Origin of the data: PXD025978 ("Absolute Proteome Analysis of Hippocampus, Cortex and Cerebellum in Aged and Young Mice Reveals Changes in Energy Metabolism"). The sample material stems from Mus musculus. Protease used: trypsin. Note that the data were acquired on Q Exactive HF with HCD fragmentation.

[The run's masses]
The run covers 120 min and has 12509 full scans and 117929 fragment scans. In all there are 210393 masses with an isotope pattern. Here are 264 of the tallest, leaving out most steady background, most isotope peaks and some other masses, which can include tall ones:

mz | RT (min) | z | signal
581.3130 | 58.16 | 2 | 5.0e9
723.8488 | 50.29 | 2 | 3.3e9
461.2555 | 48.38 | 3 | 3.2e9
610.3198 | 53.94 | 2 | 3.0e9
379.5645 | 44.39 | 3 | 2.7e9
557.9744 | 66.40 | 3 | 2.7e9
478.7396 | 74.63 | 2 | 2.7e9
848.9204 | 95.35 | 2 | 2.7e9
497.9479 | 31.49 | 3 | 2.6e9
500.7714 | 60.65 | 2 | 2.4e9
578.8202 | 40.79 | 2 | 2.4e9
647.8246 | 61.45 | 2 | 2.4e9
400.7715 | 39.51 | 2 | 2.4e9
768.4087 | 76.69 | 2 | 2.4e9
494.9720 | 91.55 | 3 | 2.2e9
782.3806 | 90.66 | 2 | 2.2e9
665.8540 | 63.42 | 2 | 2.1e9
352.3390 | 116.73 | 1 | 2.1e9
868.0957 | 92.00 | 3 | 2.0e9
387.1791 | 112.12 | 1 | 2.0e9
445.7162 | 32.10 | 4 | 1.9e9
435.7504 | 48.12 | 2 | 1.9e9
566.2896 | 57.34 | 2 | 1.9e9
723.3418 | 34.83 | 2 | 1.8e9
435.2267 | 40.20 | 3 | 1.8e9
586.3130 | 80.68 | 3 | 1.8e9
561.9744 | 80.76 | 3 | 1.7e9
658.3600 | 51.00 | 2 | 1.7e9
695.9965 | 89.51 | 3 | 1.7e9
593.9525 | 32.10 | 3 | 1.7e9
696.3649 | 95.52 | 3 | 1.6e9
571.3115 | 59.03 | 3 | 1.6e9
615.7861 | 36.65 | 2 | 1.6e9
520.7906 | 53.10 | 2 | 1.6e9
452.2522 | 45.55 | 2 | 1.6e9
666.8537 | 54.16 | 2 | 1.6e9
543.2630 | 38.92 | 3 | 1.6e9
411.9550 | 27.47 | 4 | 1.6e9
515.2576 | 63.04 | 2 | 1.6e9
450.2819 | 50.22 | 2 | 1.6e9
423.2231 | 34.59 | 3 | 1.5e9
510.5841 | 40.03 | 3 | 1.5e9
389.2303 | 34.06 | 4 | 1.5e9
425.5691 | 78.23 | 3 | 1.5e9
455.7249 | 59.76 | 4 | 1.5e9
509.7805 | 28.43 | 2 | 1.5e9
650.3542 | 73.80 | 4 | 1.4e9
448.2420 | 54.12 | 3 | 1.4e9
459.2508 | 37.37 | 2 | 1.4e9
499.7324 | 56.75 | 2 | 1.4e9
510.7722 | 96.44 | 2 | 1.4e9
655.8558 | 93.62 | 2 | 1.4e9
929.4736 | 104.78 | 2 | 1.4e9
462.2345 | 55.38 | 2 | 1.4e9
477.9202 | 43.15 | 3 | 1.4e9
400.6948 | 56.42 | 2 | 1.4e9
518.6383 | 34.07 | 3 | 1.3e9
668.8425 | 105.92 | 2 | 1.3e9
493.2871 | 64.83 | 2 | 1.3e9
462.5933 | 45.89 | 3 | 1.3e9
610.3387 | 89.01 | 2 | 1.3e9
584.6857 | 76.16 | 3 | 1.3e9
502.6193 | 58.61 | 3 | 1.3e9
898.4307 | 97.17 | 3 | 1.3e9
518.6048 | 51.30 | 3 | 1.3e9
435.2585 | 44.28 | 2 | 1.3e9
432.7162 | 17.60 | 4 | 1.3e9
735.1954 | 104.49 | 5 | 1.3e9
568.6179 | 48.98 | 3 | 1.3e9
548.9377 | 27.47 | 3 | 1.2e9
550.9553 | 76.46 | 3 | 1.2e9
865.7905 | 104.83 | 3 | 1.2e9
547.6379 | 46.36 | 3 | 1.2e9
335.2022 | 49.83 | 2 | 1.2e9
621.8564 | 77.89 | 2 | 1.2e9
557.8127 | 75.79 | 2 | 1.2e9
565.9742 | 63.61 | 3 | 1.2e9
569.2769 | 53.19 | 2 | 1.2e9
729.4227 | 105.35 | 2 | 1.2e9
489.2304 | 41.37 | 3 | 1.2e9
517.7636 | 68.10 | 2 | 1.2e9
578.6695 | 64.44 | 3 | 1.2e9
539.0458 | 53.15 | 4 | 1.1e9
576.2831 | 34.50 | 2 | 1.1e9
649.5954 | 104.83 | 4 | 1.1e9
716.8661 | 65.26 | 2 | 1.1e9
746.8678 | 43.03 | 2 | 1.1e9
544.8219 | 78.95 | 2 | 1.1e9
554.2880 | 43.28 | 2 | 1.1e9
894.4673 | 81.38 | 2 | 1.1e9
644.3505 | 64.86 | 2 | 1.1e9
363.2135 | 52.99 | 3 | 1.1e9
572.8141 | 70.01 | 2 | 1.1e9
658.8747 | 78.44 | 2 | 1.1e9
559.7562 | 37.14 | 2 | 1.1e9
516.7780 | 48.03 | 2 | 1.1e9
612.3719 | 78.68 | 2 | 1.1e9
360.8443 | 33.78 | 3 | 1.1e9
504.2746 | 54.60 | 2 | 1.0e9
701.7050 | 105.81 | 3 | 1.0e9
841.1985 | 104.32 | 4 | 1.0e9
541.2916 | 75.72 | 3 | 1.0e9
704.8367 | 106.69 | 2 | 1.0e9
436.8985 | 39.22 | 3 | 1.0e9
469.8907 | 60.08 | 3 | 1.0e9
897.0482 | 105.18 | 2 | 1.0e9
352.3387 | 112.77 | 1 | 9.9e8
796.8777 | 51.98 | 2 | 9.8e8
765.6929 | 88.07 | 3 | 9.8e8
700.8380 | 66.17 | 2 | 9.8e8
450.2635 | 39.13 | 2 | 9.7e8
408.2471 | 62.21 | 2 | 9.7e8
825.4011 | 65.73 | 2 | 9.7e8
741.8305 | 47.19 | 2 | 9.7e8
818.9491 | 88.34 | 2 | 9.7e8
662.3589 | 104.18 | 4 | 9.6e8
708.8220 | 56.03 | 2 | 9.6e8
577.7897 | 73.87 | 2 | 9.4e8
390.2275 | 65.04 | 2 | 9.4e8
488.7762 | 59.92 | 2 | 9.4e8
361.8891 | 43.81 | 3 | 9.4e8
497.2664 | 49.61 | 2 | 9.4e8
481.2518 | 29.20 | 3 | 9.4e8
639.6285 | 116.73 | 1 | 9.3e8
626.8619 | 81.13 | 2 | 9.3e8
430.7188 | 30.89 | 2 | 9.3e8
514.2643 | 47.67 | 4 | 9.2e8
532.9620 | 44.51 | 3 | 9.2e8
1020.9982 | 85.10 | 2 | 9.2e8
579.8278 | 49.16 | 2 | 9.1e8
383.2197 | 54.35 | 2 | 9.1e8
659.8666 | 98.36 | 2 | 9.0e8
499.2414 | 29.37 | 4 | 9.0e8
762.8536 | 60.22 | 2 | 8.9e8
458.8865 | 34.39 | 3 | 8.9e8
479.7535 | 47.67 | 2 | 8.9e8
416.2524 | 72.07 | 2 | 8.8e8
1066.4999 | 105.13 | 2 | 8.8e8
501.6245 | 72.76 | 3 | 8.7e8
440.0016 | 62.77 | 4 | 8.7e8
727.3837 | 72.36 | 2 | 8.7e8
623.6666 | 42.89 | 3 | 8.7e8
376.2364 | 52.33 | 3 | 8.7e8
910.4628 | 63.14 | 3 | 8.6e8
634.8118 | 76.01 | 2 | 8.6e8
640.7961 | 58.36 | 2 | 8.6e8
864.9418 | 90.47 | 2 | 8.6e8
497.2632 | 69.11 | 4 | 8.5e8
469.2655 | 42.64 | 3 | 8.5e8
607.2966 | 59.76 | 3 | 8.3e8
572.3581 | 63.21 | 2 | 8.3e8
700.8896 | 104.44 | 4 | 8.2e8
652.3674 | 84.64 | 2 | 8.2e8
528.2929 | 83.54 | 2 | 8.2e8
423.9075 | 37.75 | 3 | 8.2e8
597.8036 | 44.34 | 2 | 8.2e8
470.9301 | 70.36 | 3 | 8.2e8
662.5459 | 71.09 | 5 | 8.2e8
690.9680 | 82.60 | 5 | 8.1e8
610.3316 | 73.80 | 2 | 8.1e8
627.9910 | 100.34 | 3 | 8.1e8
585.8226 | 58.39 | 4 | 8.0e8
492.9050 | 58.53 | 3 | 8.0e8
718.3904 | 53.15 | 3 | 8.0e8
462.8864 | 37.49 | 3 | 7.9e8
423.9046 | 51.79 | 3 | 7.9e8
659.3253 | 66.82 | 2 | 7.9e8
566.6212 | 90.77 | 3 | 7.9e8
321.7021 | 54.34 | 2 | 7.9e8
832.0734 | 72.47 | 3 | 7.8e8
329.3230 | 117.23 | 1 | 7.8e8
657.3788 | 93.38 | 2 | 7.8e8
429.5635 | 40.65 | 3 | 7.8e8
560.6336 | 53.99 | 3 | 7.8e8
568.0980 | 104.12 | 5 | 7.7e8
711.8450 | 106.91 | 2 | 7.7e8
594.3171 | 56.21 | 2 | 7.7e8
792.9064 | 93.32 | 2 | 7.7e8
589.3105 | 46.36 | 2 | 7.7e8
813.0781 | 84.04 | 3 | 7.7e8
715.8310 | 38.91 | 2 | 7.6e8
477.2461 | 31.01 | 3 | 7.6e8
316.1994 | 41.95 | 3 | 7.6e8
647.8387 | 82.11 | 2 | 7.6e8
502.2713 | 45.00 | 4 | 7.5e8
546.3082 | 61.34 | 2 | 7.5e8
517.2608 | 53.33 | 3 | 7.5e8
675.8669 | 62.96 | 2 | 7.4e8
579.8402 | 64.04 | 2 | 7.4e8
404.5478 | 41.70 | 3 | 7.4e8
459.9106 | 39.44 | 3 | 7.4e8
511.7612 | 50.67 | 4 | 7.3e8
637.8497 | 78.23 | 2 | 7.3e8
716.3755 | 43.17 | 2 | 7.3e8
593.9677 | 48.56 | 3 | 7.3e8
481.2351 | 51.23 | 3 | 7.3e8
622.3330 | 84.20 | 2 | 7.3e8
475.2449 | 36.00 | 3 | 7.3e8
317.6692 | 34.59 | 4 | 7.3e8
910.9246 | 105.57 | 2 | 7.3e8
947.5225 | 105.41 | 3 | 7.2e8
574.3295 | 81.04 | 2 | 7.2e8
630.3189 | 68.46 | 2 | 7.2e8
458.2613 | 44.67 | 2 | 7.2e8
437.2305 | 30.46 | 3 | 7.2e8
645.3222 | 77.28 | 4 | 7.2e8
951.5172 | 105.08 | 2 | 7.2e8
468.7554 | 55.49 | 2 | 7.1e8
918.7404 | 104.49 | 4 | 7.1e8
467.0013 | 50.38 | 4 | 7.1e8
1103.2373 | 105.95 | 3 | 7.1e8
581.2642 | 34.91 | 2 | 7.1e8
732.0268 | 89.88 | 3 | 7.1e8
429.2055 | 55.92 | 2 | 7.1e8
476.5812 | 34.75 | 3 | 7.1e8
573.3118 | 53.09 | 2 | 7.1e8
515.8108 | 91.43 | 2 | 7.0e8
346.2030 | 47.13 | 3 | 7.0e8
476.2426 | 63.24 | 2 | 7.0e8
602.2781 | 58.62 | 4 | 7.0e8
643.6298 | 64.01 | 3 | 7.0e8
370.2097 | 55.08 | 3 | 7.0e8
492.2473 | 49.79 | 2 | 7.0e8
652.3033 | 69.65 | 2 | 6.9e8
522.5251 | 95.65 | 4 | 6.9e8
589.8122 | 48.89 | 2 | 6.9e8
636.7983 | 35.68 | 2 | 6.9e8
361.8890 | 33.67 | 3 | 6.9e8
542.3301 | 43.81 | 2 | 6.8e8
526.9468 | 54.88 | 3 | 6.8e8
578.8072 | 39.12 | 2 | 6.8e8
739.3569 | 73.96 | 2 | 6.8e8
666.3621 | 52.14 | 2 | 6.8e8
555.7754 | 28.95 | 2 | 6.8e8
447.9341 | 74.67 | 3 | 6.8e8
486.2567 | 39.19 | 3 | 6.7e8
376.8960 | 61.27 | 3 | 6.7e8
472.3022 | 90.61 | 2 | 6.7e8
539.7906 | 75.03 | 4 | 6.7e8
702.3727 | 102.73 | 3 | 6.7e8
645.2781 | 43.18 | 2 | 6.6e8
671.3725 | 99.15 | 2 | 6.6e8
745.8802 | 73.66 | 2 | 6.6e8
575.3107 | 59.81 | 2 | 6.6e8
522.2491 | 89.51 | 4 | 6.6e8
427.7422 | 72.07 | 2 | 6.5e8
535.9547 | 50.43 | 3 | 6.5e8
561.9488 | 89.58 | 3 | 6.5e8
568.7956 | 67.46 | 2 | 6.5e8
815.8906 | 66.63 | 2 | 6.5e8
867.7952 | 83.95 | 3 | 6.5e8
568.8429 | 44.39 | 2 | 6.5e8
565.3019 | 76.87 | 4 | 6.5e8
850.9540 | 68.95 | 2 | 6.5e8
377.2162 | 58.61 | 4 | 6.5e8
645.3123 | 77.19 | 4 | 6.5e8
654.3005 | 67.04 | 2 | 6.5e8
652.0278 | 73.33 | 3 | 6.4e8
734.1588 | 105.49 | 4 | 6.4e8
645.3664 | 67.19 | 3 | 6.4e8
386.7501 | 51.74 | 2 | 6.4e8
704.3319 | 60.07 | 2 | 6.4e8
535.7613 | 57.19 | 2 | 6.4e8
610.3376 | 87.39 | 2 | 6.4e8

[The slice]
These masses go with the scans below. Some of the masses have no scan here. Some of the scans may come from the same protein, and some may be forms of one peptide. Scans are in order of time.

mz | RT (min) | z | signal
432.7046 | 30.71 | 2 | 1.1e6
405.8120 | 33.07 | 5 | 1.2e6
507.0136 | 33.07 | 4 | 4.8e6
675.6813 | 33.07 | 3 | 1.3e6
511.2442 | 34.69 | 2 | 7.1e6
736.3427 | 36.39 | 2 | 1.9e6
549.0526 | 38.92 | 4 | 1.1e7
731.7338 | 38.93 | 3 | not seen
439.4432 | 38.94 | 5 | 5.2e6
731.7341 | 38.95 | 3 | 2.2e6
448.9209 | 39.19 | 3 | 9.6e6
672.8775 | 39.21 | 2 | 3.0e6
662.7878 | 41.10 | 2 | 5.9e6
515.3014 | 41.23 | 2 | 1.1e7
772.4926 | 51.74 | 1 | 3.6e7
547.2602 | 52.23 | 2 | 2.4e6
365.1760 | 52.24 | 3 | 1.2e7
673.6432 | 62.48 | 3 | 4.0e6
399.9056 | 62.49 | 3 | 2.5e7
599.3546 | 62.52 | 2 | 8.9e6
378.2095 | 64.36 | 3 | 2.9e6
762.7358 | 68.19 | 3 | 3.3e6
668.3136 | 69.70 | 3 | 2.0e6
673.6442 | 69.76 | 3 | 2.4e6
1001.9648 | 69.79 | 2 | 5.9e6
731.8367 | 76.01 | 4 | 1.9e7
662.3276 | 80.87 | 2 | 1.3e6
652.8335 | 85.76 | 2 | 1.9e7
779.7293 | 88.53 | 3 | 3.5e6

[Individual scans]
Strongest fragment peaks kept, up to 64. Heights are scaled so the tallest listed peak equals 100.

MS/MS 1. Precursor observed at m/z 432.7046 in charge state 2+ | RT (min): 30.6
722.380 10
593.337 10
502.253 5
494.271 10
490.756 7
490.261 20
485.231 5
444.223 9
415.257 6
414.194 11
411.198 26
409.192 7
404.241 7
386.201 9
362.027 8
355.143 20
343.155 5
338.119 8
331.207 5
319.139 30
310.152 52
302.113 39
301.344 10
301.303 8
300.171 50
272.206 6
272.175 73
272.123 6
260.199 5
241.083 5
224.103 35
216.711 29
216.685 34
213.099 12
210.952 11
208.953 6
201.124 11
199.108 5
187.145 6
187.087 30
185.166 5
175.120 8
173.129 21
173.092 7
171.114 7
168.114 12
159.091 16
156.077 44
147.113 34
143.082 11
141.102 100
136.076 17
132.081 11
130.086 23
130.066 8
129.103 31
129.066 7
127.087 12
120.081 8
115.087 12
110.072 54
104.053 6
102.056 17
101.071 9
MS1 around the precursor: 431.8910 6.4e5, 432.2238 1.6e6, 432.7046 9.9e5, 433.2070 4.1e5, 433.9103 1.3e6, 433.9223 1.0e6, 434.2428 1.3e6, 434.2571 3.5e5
Peptide: none found

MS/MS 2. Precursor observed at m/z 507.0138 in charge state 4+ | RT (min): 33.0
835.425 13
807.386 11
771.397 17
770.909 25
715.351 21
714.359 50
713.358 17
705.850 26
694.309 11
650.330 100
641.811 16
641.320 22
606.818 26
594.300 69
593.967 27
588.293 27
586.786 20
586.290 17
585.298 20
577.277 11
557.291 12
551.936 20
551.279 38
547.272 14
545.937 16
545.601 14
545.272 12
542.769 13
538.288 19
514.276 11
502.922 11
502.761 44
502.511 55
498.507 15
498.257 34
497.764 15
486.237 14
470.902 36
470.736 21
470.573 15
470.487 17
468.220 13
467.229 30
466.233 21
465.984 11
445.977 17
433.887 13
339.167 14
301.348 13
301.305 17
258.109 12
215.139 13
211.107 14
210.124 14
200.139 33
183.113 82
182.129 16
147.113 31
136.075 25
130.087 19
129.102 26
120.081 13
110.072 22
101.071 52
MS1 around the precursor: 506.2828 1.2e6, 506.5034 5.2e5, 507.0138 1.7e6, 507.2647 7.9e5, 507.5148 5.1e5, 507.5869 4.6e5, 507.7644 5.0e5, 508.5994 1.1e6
Peptide: QVQEIQSHMGRLERADK
Match confidence: probable
Source protein: Golgi SNAP receptor complex member 2 (Gosr2, O35166)
Peak identities:
650.330	y11++
502.511	precursor-H2O++++
101.071	a1
714.359	y12++
502.761	precursor-NH3++++
200.139	a2
147.113	y1
467.229	b4-H2O
705.850	y12-NH3++
129.102	y1-H2O
606.818	y10++
770.909	y13++
641.320	y11-H2O++
110.072	imm H
130.087	y1-NH3
538.288	y9++
641.811	y11-NH3++
339.167	b3-NH3
210.124	b2-H2O
211.107	b2-NH3
835.425	y14++
433.887	y11+++
258.109	QE internal
557.291	y14+++
514.276	y13+++
Further peaks fit a co-eluting peptide: EREAVQLM[Oxidation]AEAEK (3+), giving y5 547.272, b5 585.298, y6 694.309, b6 713.358

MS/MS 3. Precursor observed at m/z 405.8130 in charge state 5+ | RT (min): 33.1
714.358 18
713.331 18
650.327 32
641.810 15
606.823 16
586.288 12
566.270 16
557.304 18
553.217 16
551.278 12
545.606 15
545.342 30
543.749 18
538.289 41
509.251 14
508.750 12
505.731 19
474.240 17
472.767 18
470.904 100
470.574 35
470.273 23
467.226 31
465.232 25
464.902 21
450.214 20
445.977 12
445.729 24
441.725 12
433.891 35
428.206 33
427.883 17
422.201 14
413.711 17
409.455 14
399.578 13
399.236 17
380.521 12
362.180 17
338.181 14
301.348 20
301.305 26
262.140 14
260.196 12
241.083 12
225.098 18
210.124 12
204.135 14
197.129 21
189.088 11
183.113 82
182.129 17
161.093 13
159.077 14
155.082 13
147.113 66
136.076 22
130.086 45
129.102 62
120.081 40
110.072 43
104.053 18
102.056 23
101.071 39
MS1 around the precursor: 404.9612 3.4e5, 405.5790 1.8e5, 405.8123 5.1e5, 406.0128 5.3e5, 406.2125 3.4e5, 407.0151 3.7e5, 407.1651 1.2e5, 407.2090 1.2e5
The same neutral mass as scan 2, at another charge and at about the same time. Shared peaks include that scan's y1, y9++, y10++, y11++, y11+++ and y12++.
Peptide: QVQEIQSHMGRLERADK
Match confidence: probable
Source protein: Golgi SNAP receptor complex member 2 (Gosr2, O35166)
Peak identities:
147.113	y1
129.102	y1-H2O
130.086	y1-NH3
110.072	imm H
538.289	y9++
101.071	a1
433.891	y11+++
650.327	y11++
467.226	b4-H2O
102.056	imm E
470.273	LERA internal
472.767	y8++
104.053	imm M
714.358	y12++
399.236	RLE internal
606.823	y10++
262.140	y2
338.181	b3-H2O
210.124	b2-H2O

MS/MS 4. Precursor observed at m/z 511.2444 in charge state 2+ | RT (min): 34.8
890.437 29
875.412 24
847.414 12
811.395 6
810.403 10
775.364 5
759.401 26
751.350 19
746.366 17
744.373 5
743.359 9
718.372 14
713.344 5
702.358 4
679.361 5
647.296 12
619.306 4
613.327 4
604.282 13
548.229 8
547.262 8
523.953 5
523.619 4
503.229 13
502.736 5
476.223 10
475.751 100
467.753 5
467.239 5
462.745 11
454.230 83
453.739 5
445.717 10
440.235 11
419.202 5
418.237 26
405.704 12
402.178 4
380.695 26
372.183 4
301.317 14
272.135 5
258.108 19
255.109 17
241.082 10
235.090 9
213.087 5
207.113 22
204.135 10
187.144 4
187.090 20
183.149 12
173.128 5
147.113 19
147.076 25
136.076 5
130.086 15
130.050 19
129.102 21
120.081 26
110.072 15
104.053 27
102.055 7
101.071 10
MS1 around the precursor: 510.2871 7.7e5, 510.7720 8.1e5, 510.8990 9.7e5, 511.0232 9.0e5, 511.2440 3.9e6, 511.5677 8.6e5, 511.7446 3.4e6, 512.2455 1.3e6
Peptide: MMERVVEQ
Match confidence: secure
Source protein: Major prion protein (Prnp, P04925)
Peak identities:
890.437	y7
104.053	imm M
759.401	y6
147.076	y1
875.412	b7
130.050	y1-NH3
258.108	y2-H2O
746.366	b6
718.372	a6
647.296	b5
847.414	a7
445.717	y7++
101.071	imm Q
235.090	a2
548.229	b4
102.055	imm E
502.736	precursor-NH3++
613.327	y5-NH3
619.306	a5

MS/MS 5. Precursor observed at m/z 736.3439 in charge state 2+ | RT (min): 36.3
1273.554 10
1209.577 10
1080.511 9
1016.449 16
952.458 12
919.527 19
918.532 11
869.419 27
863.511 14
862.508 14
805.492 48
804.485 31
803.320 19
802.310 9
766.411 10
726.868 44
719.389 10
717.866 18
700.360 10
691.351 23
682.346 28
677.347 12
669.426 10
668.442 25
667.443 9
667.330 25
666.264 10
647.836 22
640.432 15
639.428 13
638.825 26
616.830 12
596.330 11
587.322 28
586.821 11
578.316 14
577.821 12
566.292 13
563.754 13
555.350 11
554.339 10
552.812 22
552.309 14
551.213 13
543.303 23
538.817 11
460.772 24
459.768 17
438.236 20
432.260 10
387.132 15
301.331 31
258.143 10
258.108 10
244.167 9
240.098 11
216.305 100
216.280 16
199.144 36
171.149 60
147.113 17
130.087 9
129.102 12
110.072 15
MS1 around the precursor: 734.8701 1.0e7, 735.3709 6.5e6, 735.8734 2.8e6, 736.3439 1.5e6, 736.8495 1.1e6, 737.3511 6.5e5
Peptide: VVEQM[Oxidation]CVTQYQK
Match confidence: probable
Source protein: Major prion protein (Prnp, P04925)
Peak identities:
171.149	a2
199.144	b2
869.419	y7
438.236	y3
147.113	y1
1016.449	y8
563.754	y9-H2O++
566.292	y4
129.102	y1-H2O
952.458	y8-CH4SO
766.411	y6
1273.554	y10
258.143	y2-NH3
130.087	y1-NH3
1080.511	y9-CH4SO

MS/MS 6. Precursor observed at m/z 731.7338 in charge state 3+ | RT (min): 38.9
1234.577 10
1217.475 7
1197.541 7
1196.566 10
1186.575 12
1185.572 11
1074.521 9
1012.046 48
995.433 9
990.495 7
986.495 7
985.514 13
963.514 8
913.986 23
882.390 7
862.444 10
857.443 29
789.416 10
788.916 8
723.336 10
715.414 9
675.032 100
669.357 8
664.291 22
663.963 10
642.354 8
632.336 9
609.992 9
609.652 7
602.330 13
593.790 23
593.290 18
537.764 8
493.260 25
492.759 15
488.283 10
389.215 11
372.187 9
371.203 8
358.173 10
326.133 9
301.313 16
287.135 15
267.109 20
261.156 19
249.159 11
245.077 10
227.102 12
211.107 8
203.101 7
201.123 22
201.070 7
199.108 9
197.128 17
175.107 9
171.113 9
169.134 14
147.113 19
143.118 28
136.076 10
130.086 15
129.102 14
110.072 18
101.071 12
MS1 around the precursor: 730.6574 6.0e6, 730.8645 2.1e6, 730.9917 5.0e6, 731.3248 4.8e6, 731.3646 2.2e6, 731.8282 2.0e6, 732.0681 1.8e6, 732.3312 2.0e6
Peptide: AVPVIHQEGNRLYREGQVK
Match confidence: probable
Source protein: AH receptor-interacting protein (Aip, O08915)
Peak identities:
675.032	y17+++
1012.046	y17++
857.443	y14++
143.118	a2
913.986	y15++
147.113	y1
110.072	imm H
130.086	y1-NH3
129.102	y1-H2O
101.071	imm Q
789.416	y13++ isotope
862.444	y7-NH3
136.076	imm Y
171.113	b2
963.514	y16++
788.916	y13++
Further peaks fit a co-eluting peptide: EVDEQM[Oxidation]LNVQNK (2+), giving y2 261.156, y3 389.215, y4 488.283, y5 602.330, y6 715.414, y10 1234.577

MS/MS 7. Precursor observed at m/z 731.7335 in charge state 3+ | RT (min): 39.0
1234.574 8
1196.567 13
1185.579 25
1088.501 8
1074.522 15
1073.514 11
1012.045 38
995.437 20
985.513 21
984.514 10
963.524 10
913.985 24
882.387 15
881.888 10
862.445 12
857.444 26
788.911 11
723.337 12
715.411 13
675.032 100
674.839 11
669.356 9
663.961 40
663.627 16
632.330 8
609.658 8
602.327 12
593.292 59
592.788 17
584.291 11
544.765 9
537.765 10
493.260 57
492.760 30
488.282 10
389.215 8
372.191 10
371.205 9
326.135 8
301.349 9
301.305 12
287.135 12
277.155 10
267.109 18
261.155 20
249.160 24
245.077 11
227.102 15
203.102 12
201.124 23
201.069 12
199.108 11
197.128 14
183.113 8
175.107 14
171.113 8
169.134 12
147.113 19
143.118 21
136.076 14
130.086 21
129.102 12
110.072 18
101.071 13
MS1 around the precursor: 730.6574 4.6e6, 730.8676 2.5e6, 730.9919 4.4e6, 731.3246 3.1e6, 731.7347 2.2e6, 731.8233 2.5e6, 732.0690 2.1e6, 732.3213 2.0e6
Same precursor as scan 6 and at about the same time. Recurring here: that scan's b2, y1, y13++, y14++, y15++, y16++, y17++ and y17+++.
Peptide: AVPVIHQEGNRLYREGQVK
Match confidence: probable
Source protein: AH receptor-interacting protein (Aip, O08915)
Peak identities:
675.032	y17+++
1012.045	y17++
857.444	y14++
913.985	y15++
130.086	y1-NH3
143.118	a2
147.113	y1
110.072	imm H
136.076	imm Y
101.071	imm Q
129.102	y1-H2O
862.445	y7-NH3
788.911	y13++
963.524	y16++
171.113	b2
Further peaks fit a co-eluting peptide: EVDEQM[Oxidation]LNVQNK (2+), giving y2 261.155, y3 389.215, y4 488.282, y5 602.327, y6 715.411, y10 1234.574

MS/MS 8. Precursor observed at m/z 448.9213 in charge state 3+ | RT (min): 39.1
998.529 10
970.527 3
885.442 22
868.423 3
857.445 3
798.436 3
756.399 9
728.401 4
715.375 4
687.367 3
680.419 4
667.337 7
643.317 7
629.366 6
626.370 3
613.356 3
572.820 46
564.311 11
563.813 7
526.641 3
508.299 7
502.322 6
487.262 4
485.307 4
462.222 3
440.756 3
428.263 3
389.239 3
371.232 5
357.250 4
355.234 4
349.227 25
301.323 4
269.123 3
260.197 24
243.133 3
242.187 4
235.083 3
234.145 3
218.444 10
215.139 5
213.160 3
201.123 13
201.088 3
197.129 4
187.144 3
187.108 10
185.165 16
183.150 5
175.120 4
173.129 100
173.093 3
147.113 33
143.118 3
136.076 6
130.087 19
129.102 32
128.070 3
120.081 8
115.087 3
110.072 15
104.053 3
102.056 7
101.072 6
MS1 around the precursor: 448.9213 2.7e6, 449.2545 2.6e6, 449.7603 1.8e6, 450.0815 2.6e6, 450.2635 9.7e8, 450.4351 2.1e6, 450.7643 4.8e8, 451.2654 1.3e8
Peptide: SLERTQQLELK
Match confidence: secure
Source protein: MAP7 domain-containing protein 2 (Map7d2, A2AG50)
Peak identities:
173.129	a2
572.820	y9++
147.113	y1
129.102	y1-H2O
260.197	y2
130.087	y1-NH3
201.123	b2
564.311	y9-NH3++
508.299	y8++
102.056	imm E
563.813	y9-H2O++
629.366	y10++
101.072	imm Q
502.322	y4
371.232	y3-H2O
215.139	LE-CO internal
242.187	y2-H2O
715.375	b6
389.239	y3
243.133	LE internal
613.356	y5-NH3

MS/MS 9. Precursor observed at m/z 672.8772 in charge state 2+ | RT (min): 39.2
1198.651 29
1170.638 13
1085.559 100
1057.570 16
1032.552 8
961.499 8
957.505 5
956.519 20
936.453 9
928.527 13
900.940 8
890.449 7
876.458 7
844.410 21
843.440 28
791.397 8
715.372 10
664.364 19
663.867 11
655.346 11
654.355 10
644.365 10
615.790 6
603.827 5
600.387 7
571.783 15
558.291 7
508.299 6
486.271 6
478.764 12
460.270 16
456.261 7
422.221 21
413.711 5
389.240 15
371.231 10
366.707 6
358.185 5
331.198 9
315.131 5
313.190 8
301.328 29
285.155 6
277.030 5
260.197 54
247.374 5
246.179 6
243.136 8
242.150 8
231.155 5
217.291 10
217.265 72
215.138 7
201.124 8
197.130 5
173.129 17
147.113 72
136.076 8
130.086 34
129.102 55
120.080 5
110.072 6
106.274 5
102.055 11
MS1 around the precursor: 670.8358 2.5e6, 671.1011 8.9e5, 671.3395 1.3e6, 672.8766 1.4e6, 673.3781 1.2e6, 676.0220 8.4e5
Same neutral mass as scan 8, at another charge and at about the same time. Shared peaks include that scan's b2, b6, y1, y2, y3 and y8++.
Peptide: SLERTQQLELK
Match confidence: secure
Source protein: MAP7 domain-containing protein 2 (Map7d2, A2AG50)
Peak identities:
1085.559	b9
147.113	y1
129.102	y1-H2O
260.197	y2
130.086	y1-NH3
1198.651	b10
843.440	b7
422.221	b7++
956.519	b8
664.364	precursor-NH3++
173.129	a2
1057.570	a9
389.240	y3
928.527	a8
478.764	b8++
663.867	precursor-H2O++
102.055	imm E
371.231	y3-H2O
715.372	b6
201.124	b2
243.136	LE internal
242.150	QL internal
215.138	LE-CO internal
508.299	y8++
486.271	b4
285.155	b5-H2O++
413.711	b7-NH3++
358.185	b6++

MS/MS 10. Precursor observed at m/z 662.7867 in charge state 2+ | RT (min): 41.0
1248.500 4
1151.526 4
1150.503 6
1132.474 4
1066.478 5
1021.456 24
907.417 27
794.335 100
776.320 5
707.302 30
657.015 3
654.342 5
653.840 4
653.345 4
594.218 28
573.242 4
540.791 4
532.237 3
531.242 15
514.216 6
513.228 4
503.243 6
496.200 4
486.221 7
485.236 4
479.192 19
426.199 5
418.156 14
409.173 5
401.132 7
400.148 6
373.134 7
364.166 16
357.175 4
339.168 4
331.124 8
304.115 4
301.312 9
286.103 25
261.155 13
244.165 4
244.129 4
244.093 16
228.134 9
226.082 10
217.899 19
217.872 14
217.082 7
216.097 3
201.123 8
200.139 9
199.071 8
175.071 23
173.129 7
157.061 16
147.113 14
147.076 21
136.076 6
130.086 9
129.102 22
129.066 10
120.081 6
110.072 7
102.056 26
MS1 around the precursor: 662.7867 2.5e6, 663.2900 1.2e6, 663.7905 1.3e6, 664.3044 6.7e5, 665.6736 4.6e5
Peptide: SSENLSLDDCNK
Match confidence: secure
Source protein: MAP7 domain-containing protein 2 (Map7d2, A2AG50)
Peak identities:
794.335	y7
707.302	y6
594.218	y5
907.417	y8
102.056	imm E
286.103	b3-H2O
1021.456	y9
175.071	b2
129.102	y1-H2O
147.076	a2
479.192	y4
244.093	EN internal
157.061	b2-H2O
364.166	y3
531.242	b5
147.113	y1
418.156	b4
261.155	y2
226.082	EN-H2O internal
130.086	y1-NH3
200.139	NL-CO internal
228.134	NL internal
201.123	LS internal
331.124	SEN internal
199.071	SE-H2O internal
173.129	LS-CO internal
401.132	b4-NH3
217.082	SE internal
1150.503	y10
400.148	b4-H2O
514.216	b5-NH3
503.243	a5
776.320	y7-H2O
304.115	b3
244.129	y2-NH3
357.175	ENL internal
513.228	b5-H2O
339.168	ENL-H2O internal
216.097	EN-CO internal

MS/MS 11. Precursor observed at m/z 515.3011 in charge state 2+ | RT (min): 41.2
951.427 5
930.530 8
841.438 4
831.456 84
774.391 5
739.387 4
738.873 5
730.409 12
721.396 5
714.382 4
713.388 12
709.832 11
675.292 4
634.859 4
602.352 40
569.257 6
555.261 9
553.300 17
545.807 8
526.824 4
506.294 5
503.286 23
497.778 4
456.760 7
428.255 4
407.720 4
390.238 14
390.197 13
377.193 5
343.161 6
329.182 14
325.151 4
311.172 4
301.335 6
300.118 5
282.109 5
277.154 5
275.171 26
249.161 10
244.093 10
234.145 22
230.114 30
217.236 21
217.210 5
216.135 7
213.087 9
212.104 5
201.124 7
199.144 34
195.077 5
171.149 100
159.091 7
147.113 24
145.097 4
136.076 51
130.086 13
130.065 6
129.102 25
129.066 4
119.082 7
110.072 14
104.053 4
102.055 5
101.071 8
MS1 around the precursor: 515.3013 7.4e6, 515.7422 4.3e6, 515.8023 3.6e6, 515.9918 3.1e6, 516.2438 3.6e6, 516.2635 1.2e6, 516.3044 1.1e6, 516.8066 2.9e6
Peptide: VVTLGLDGAGK
Match confidence: favoured
Source protein: E3 ubiquitin-protein ligase TRIM23 (Trim23, Q8BGX0), if the peptide is right
Peak identities:
171.149	a2
831.456	y9
199.144	b2
275.171	y3
129.102	y1-H2O
147.113	y1
130.086	y1-NH3
730.409	y8
713.388	y8-NH3
930.530	y10
456.760	y10-H2O++
506.294	precursor-H2O++
407.720	y9-NH3++
Further peaks fit a co-eluting peptide: NEVHEREGWPDSAYGVSK (4+), giving y2 234.145, b2 244.093, b3 343.161, y4 390.238, y5 553.300, b8 951.427

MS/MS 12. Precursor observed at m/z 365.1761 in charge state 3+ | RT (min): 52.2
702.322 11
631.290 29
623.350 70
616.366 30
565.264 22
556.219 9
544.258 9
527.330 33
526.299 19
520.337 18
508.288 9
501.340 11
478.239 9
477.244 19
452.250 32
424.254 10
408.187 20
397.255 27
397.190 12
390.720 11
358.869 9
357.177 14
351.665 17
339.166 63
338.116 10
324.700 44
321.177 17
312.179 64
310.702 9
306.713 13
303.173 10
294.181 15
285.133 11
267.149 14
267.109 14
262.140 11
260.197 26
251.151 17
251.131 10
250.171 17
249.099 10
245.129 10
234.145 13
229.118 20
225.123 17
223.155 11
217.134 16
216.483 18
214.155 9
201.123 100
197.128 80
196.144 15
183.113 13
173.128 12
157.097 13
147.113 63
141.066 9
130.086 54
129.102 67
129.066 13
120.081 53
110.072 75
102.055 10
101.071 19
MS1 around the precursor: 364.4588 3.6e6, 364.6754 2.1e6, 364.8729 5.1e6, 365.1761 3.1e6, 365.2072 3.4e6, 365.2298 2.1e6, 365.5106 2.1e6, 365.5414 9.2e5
Peptide: PFFHSLCDK
Match confidence: secure
Source protein: Thioredoxin (Txn, P10639)
Peak identities:
110.072	imm H
129.102	y1-H2O
147.113	y1
130.086	y1-NH3
120.081	imm F
565.264	y5
351.665	y6++
217.134	a2
702.322	y6
262.140	y2
245.129	b2

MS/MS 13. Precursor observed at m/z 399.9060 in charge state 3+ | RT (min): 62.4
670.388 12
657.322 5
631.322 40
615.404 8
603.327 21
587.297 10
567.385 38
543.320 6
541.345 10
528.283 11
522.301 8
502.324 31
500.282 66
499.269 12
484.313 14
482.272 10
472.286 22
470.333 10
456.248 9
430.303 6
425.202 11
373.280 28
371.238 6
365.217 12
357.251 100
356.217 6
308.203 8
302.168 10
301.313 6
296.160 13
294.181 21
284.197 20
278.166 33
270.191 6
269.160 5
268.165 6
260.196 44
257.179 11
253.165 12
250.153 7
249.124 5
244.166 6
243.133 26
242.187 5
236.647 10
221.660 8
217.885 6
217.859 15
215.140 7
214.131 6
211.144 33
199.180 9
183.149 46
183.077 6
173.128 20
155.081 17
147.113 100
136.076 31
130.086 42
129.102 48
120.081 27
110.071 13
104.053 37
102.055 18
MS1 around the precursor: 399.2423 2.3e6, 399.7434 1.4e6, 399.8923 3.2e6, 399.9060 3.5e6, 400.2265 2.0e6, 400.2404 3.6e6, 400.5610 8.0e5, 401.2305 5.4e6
Peptide: LRETMPLPLK
Match confidence: secure
Source protein: Regulator of G-protein signaling 7-binding protein (Rgs7bp, Q8BQP9)
Peak identities:
147.113	y1
357.251	y3
500.282	b4
129.102	y1-H2O
183.149	PL-CO internal
260.196	y2
130.086	y1-NH3
631.322	b5
567.385	y5
104.053	imm M
211.144	PL internal
472.286	a4
603.327	a5
284.197	y5++
102.055	imm E
253.165	b2-NH3
482.272	b4-H2O
470.333	y4
456.248	y8-NH3++
270.191	b2
371.238	a3
242.187	y2-H2O
Further peaks fit a co-eluting peptide: SLRIAEYAFK (3+), giving y2 294.181, y3 365.217, y4 528.283, b5 541.345, y5 657.322, b6 670.388

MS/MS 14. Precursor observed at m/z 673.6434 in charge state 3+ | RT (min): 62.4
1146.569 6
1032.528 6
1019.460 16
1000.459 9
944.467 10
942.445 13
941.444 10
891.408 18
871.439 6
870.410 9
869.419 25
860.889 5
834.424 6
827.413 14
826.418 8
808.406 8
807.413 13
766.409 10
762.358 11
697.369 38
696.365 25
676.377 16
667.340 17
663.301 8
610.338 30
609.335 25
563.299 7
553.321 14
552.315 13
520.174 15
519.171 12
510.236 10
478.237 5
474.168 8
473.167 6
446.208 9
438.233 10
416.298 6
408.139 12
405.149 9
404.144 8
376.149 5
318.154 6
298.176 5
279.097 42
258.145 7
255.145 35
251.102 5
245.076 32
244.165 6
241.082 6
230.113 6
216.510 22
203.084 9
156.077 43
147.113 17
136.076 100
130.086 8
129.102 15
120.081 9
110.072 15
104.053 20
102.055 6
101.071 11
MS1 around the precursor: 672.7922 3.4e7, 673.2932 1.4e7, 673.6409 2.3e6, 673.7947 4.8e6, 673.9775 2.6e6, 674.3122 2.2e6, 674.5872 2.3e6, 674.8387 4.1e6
Against scan 5, the neutral mass is about 547.24 Da heavier. Recurring here: that scan's y1, y3, y6 and y7.
Peptide: MM[Oxidation]ERVVEQMCVTQYQK
Match confidence: uncertain
Also possible: M[Oxidation]MERVVEQMCVTQYQK (uncertain)
Source protein: Major prion protein (Prnp, P04925)
Peak identities (first sequence):
136.076	imm Y
869.419	y7
104.053	imm M
891.408	b7
147.113	y1
667.340	y5
1019.460	b8
129.102	y1-H2O
827.413	b7-CH4SO
101.071	imm Q
762.358	b6
766.409	y6
510.236	b8++
438.233	y3
446.208	b7++
1000.459	y8
130.086	y1-NH3
663.301	b5
258.145	y2-NH3
102.055	imm E
Further peaks fit a co-eluting peptide: FRASTIMPSSSFHVNPTSSEDLRK (4+), giving y3 416.298, b6 676.377, b7 807.413, y9 1032.528, y10 1146.569

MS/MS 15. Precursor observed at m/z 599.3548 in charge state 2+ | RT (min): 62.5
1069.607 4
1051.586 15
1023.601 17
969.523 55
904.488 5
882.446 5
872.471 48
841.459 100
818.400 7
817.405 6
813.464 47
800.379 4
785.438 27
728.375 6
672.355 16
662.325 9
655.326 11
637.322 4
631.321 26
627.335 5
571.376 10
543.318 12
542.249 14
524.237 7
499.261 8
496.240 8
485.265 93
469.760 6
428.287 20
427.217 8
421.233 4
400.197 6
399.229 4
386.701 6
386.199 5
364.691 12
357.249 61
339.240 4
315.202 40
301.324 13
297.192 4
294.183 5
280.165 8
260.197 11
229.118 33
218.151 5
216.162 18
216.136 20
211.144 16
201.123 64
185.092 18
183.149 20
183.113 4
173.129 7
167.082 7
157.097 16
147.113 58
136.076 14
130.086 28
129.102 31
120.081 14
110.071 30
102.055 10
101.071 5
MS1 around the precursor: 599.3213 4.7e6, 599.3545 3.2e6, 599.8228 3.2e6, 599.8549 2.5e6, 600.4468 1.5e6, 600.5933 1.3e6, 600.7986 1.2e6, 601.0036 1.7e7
Same neutral mass as scan 13, in a different charge state and at about the same time. The peaks in common include scan 13's b5, y1, y2 and y3.
Peptide: LRETMPLPLK
Match confidence: secure
Source protein: Regulator of G-protein signaling 7-binding protein (Rgs7bp, Q8BQP9)
Peak identities:
841.459	b7
357.249	y3
147.113	y1
813.464	a7
129.102	y1-H2O
130.086	y1-NH3
631.321	b5
1023.601	a9
1051.586	b9
364.691	b6++
260.197	y2
102.055	imm E
469.760	b8++
728.375	b6
421.233	b7++
339.240	y3-H2O

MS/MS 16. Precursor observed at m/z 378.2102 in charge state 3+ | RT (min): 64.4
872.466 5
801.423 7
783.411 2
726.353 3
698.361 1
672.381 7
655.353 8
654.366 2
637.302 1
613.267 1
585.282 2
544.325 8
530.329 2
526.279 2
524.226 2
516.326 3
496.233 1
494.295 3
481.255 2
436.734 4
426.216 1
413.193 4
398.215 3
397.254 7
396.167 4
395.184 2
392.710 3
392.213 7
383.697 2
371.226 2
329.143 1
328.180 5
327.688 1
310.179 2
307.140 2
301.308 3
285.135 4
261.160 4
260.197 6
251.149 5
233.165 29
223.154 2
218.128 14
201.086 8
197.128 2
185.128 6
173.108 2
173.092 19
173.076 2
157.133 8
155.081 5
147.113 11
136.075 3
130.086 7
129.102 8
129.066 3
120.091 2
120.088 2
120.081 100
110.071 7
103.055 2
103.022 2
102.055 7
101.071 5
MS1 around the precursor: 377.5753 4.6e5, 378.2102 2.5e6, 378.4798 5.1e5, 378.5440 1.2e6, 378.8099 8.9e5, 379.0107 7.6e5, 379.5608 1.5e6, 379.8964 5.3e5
Peptide: FLAEQFHLK
Match confidence: secure
Source protein: TBC1 domain family member 1 (Tbc1d1, Q60949)
Peak identities:
120.081	imm F
233.165	a2
173.092	AE-CO internal
147.113	y1
544.325	y4
157.133	LA-CO internal
201.086	AE internal
129.102	y1-H2O
655.353	y5-NH3
110.071	imm H
672.381	y5
102.055	imm E
397.254	y3
130.086	y1-NH3
801.423	y6
392.213	y6-H2O++
260.197	y2
185.128	LA internal
328.180	y5-NH3++
251.149	HL internal
872.466	y7
101.071	imm Q
436.734	y7++
285.135	FH internal
261.160	b2
413.193	QFH internal
783.411	y6-H2O
223.154	HL-CO internal
526.279	QFHL internal
329.143	AEQ internal

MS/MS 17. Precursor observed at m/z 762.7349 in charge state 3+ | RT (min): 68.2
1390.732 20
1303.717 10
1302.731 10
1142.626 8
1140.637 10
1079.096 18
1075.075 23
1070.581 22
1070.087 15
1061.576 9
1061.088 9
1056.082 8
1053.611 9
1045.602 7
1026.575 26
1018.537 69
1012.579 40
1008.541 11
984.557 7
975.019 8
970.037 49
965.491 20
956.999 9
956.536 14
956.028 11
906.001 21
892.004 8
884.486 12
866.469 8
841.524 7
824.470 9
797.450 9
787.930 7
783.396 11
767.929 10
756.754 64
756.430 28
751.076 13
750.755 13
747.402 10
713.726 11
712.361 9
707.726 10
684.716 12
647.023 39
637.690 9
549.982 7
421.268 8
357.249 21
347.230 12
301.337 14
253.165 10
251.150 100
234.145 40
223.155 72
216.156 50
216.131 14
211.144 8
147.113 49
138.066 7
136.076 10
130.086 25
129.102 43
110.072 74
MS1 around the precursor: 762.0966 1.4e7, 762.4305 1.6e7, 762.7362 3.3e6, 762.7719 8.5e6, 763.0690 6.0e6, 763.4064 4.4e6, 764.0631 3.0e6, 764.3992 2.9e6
Peptide: HLSSSTVAISYSPDRALGSPLK
Match confidence: probable
Source protein: MAP7 domain-containing protein 2 (Map7d2, A2AG50)
Peak identities:
251.150	b2
110.072	imm H
223.155	a2
1018.537	y20++
147.113	y1
129.102	y1-H2O
130.086	y1-NH3
1075.075	y21++
357.249	y3
965.491	b19++
1390.732	y13
783.396	b8
1140.637	y11
136.076	imm Y
712.361	b7
1053.611	y10
975.019	y19++
421.268	y8++
211.144	PL internal
787.930	y15++
841.524	y8

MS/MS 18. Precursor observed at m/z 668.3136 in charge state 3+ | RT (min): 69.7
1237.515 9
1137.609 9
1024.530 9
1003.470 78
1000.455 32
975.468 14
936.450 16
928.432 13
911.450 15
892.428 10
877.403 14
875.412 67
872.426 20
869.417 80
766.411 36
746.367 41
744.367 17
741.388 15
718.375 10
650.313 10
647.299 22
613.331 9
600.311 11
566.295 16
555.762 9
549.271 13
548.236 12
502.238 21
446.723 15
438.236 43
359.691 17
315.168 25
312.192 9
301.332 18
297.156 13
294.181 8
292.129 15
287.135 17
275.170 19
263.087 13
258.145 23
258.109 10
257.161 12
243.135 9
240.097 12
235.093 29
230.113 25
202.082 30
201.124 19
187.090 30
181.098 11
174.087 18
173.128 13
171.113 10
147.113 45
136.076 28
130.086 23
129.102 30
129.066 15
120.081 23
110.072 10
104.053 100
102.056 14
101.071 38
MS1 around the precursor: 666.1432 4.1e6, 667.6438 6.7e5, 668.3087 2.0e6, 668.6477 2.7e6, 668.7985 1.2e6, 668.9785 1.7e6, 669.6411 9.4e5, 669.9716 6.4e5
Compared with scan 4, this peptide measures about 981.44 Da heavier. Recurring here: that scan's b4, b5, b6 and b7. Shifted by that mass, divided by the ion's charge: scan 4's y7++ to 936.450 (y15++ here).
Peptide: MMERVVEQMCVTQYQK
Match confidence: secure
Source protein: Major prion protein (Prnp, P04925)
Peak identities:
104.053	imm M
869.417	y7
1003.470	b8
875.412	b7
147.113	y1
438.236	y3
746.367	b6
101.071	imm Q
766.411	y6
1000.455	y8
129.102	y1-H2O
235.093	a2
136.076	imm Y
230.113	TQ internal
130.086	y1-NH3
258.145	y2-NH3
647.299	b5
502.238	b8++
275.170	y2
201.124	VT internal
936.450	y15++
566.295	y4
292.129	QY internal
102.056	imm E
975.468	a8
263.087	b2
549.271	y4-NH3
173.128	VT-CO internal
257.161	y2-H2O
240.097	EQ-H2O internal
548.236	b4
258.109	EQ internal
650.313	y5-NH3
718.375	a6
555.762	y9-H2O++
1237.515	b10

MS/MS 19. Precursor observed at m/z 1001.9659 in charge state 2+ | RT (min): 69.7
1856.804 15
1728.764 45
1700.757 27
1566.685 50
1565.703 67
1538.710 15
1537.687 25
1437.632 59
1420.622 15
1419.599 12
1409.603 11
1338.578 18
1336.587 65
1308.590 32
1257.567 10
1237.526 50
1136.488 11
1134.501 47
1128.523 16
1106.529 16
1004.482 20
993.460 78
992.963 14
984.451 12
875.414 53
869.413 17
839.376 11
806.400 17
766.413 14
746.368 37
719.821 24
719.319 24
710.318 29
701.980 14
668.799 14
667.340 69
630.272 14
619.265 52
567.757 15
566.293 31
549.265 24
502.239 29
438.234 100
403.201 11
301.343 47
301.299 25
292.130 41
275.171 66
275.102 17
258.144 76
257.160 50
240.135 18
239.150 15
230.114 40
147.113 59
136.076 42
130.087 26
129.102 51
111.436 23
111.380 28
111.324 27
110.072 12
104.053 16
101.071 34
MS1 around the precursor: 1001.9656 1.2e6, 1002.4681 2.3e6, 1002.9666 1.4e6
The same neutral mass as scan 18, at another charge and at about the same time. Shared peaks include that scan's b8++, b10, y1, y2, y3, y4, y6 and y7.
Peptide: MMERVVEQMCVTQYQK
Match confidence: secure
Source protein: Major prion protein (Prnp, P04925)
Peak identities:
438.234	y3
993.460	precursor-NH3++
258.144	y2-NH3
667.340	y5
1565.703	b13
275.171	y2
1336.587	b11
1437.632	b12
147.113	y1
875.414	b7
619.265	b10++
129.102	y1-H2O
257.160	y2-H2O
1237.526	b10
1134.501	b9
1728.764	b14
136.076	imm Y
292.130	QY internal
230.114	TQ internal
746.368	b6
101.071	imm Q
1308.590	a11
566.293	y4
710.318	b12-H2O++
502.239	b8++
1700.757	a14
130.087	y1-NH3
719.821	b12++ isotope
719.319	b12++
549.265	y4-NH3
806.400	y13++
869.413	y7
1128.523	y9
104.053	imm M
567.757	b9++
1420.622	b12-NH3
1856.804	b15
630.272	b5-NH3
766.413	y6
992.963	precursor-H2O++
668.799	b11++
1257.567	y10

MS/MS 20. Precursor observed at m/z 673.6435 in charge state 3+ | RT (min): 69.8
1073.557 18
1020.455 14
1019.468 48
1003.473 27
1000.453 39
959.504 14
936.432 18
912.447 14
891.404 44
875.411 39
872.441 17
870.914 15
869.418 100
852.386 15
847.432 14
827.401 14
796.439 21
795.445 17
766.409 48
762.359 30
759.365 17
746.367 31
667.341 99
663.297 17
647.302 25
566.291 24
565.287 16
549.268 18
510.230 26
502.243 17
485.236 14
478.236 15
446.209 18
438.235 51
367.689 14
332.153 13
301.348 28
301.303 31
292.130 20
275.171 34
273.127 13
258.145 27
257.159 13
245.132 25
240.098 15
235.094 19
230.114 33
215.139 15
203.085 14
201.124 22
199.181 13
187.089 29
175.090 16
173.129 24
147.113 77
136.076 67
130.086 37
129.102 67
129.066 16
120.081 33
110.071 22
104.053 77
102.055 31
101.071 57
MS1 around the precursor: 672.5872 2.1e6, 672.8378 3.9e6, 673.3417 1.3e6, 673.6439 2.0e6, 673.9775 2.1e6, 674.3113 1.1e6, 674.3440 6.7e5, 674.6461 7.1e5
Relative to scan 18, the neutral mass is about 15.99 Da heavier. Recurring here: that scan's y1, y2, y3, y4, y6, y7, y8 and y15++. Shifted by that mass, divided by the ion's charge: scan 18's b5 to 663.297, b6 to 762.359, b7 to 891.404, b8 to 1019.468, b8++ to 510.230.
Peptide: M[Oxidation]MERVVEQMCVTQYQK
Match confidence: favoured
Also possible: MM[Oxidation]ERVVEQMCVTQYQK (outside chance)
Source protein: Major prion protein (Prnp, P04925)
Peak identities (first sequence):
869.418	y7
667.341	y5
104.053	imm M
147.113	y1
129.102	y1-H2O
136.076	imm Y
101.071	imm Q
438.235	y3
1019.468	b8
766.409	y6
891.404	b7
1000.453	y8
130.086	y1-NH3
275.171	y2
230.114	TQ internal
102.055	imm E
762.359	b6
258.145	y2-NH3
510.230	b8++
566.291	y4
173.129	VT-CO internal
201.124	VT internal
292.130	QY internal
549.268	y4-NH3
446.209	b7++
936.432	y15++
663.297	b5
175.090	CV-CO internal
870.914	y14++
852.386	y7-NH3
203.085	CV internal
257.159	y2-H2O
332.153	b5++

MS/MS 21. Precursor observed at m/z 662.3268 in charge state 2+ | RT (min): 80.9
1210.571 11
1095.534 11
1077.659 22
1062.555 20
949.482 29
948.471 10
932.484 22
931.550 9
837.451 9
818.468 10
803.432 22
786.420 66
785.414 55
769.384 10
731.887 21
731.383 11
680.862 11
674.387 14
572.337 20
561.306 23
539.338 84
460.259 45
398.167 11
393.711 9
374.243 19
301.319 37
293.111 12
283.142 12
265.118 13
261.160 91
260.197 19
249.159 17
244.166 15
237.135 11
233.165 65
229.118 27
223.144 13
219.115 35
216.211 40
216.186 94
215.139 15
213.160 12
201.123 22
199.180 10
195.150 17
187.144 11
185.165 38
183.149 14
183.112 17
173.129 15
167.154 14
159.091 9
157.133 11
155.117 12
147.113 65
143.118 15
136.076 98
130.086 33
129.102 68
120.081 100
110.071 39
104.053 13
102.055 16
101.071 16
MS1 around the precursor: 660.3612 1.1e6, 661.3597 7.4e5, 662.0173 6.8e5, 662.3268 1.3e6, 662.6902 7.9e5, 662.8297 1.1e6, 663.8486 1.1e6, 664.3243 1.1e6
Peptide: LDYEEITPCLK
Match confidence: secure
Source protein: TBC1 domain family member 1 (Tbc1d1, Q60949)
Peak identities:
136.076	imm Y
129.102	y1-H2O
147.113	y1
785.414	y7-H2O
460.259	y4
130.086	y1-NH3
229.118	b2
561.306	y5
803.432	y7
932.484	y8
201.123	a2
260.197	y2
102.055	imm E
674.387	y6
1210.571	y10
1095.534	y9
393.711	y7-NH3++

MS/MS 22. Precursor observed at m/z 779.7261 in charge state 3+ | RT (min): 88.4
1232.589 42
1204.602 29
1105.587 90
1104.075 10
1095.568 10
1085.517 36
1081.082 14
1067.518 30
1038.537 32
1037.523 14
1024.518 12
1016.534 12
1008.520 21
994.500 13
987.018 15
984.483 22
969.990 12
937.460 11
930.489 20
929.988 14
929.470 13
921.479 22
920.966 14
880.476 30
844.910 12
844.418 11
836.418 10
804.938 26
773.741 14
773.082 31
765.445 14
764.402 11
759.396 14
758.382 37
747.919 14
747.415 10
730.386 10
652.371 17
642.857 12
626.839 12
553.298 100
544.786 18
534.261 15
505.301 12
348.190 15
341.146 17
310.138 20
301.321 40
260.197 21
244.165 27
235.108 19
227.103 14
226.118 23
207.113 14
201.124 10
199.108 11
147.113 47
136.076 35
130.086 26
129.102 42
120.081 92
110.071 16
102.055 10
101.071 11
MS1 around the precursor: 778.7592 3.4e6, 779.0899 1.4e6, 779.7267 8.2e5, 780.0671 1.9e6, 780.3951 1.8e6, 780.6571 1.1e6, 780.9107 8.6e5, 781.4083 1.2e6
Peptide: VSGSERAAPETFPQDIFSTGLK
Match confidence: secure
Source protein: MAP7 domain-containing protein 2 (Map7d2, A2AG50)
Peak identities:
553.298	y10++
120.081	imm F
1105.587	y10
147.113	y1
1232.589	b12
129.102	y1-H2O
758.382	b8
1085.517	b11
1038.537	y19-H2O++
880.476	y8
1067.518	b11-H2O
1204.602	a12
130.086	y1-NH3
226.118	b3-H2O
984.483	b10
1008.520	y9
260.197	y2
930.489	y17-H2O++
235.108	FS internal
544.786	y10-NH3++
341.146	PQD internal
652.371	y6
348.190	IFS internal
534.261	b11-H2O++
765.445	y7
207.113	FS-CO internal
227.103	PE internal
505.301	y5
626.839	y11++
101.071	imm Q
199.108	PE-CO internal
201.124	y4-NH3++
730.386	a8
102.055	imm E

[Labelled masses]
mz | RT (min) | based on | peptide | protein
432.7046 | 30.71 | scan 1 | unassigned | -
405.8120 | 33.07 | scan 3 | QVQEIQSHMGRLERADK | Gosr2
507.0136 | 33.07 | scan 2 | QVQEIQSHMGRLERADK | Gosr2
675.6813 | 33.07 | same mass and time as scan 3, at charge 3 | QVQEIQSHMGRLERADK | Gosr2
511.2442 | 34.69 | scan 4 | MMERVVEQ | Prnp
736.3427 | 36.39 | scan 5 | VVEQM[Oxidation]CVTQYQK | Prnp
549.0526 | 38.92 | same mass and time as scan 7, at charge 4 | AVPVIHQEGNRLYREGQVK | Aip
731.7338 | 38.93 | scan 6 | AVPVIHQEGNRLYREGQVK | Aip
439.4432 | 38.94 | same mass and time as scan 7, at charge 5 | AVPVIHQEGNRLYREGQVK | Aip
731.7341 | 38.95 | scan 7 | AVPVIHQEGNRLYREGQVK | Aip
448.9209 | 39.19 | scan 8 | SLERTQQLELK | Map7d2
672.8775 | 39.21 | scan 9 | SLERTQQLELK | Map7d2
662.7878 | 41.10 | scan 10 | SSENLSLDDCNK | Map7d2
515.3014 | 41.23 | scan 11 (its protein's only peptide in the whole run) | VVTLGLDGAGK (uncertain) | Trim23, if the peptide is right (rests on one peptide)
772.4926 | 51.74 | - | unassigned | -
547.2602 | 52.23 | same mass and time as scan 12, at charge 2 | PFFHSLCDK | Txn
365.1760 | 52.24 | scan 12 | PFFHSLCDK | Txn
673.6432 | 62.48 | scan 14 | MM[Oxidation]ERVVEQMCVTQYQK (site uncertain) | Prnp
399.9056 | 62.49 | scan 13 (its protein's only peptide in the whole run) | LRETMPLPLK | Rgs7bp (rests on one peptide)
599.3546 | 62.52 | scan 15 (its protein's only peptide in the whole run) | LRETMPLPLK | Rgs7bp (rests on one peptide)
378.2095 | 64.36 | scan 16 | FLAEQFHLK | Tbc1d1
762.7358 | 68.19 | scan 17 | HLSSSTVAISYSPDRALGSPLK | Map7d2
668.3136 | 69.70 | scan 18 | MMERVVEQMCVTQYQK | Prnp
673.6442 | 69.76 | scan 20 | M[Oxidation]MERVVEQMCVTQYQK (site uncertain) | Prnp
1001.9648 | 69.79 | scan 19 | MMERVVEQMCVTQYQK | Prnp
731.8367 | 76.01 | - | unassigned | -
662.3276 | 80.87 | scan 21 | LDYEEITPCLK | Tbc1d1
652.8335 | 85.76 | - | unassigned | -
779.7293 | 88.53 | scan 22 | VSGSERAAPETFPQDIFSTGLK | Map7d2

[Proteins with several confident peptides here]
- Scans 4, 5, 14, 18, 19 and 20: 3 peptides of Major prion protein (Prnp, P04925). These scans cover residues 204-219 of its 254 residues.
- Scans 8, 9, 10, 17 and 22: 4 peptides of MAP7 domain-containing protein 2 (Map7d2, A2AG50). These scans cover residues 156-166, 237-258, 647-668 and 751-762 of its 781 residues.
- Scans 16 and 21: 2 peptides of TBC1 domain family member 1 (Tbc1d1, Q60949). These scans cover residues 845-855 and 899-907 of its 1255 residues.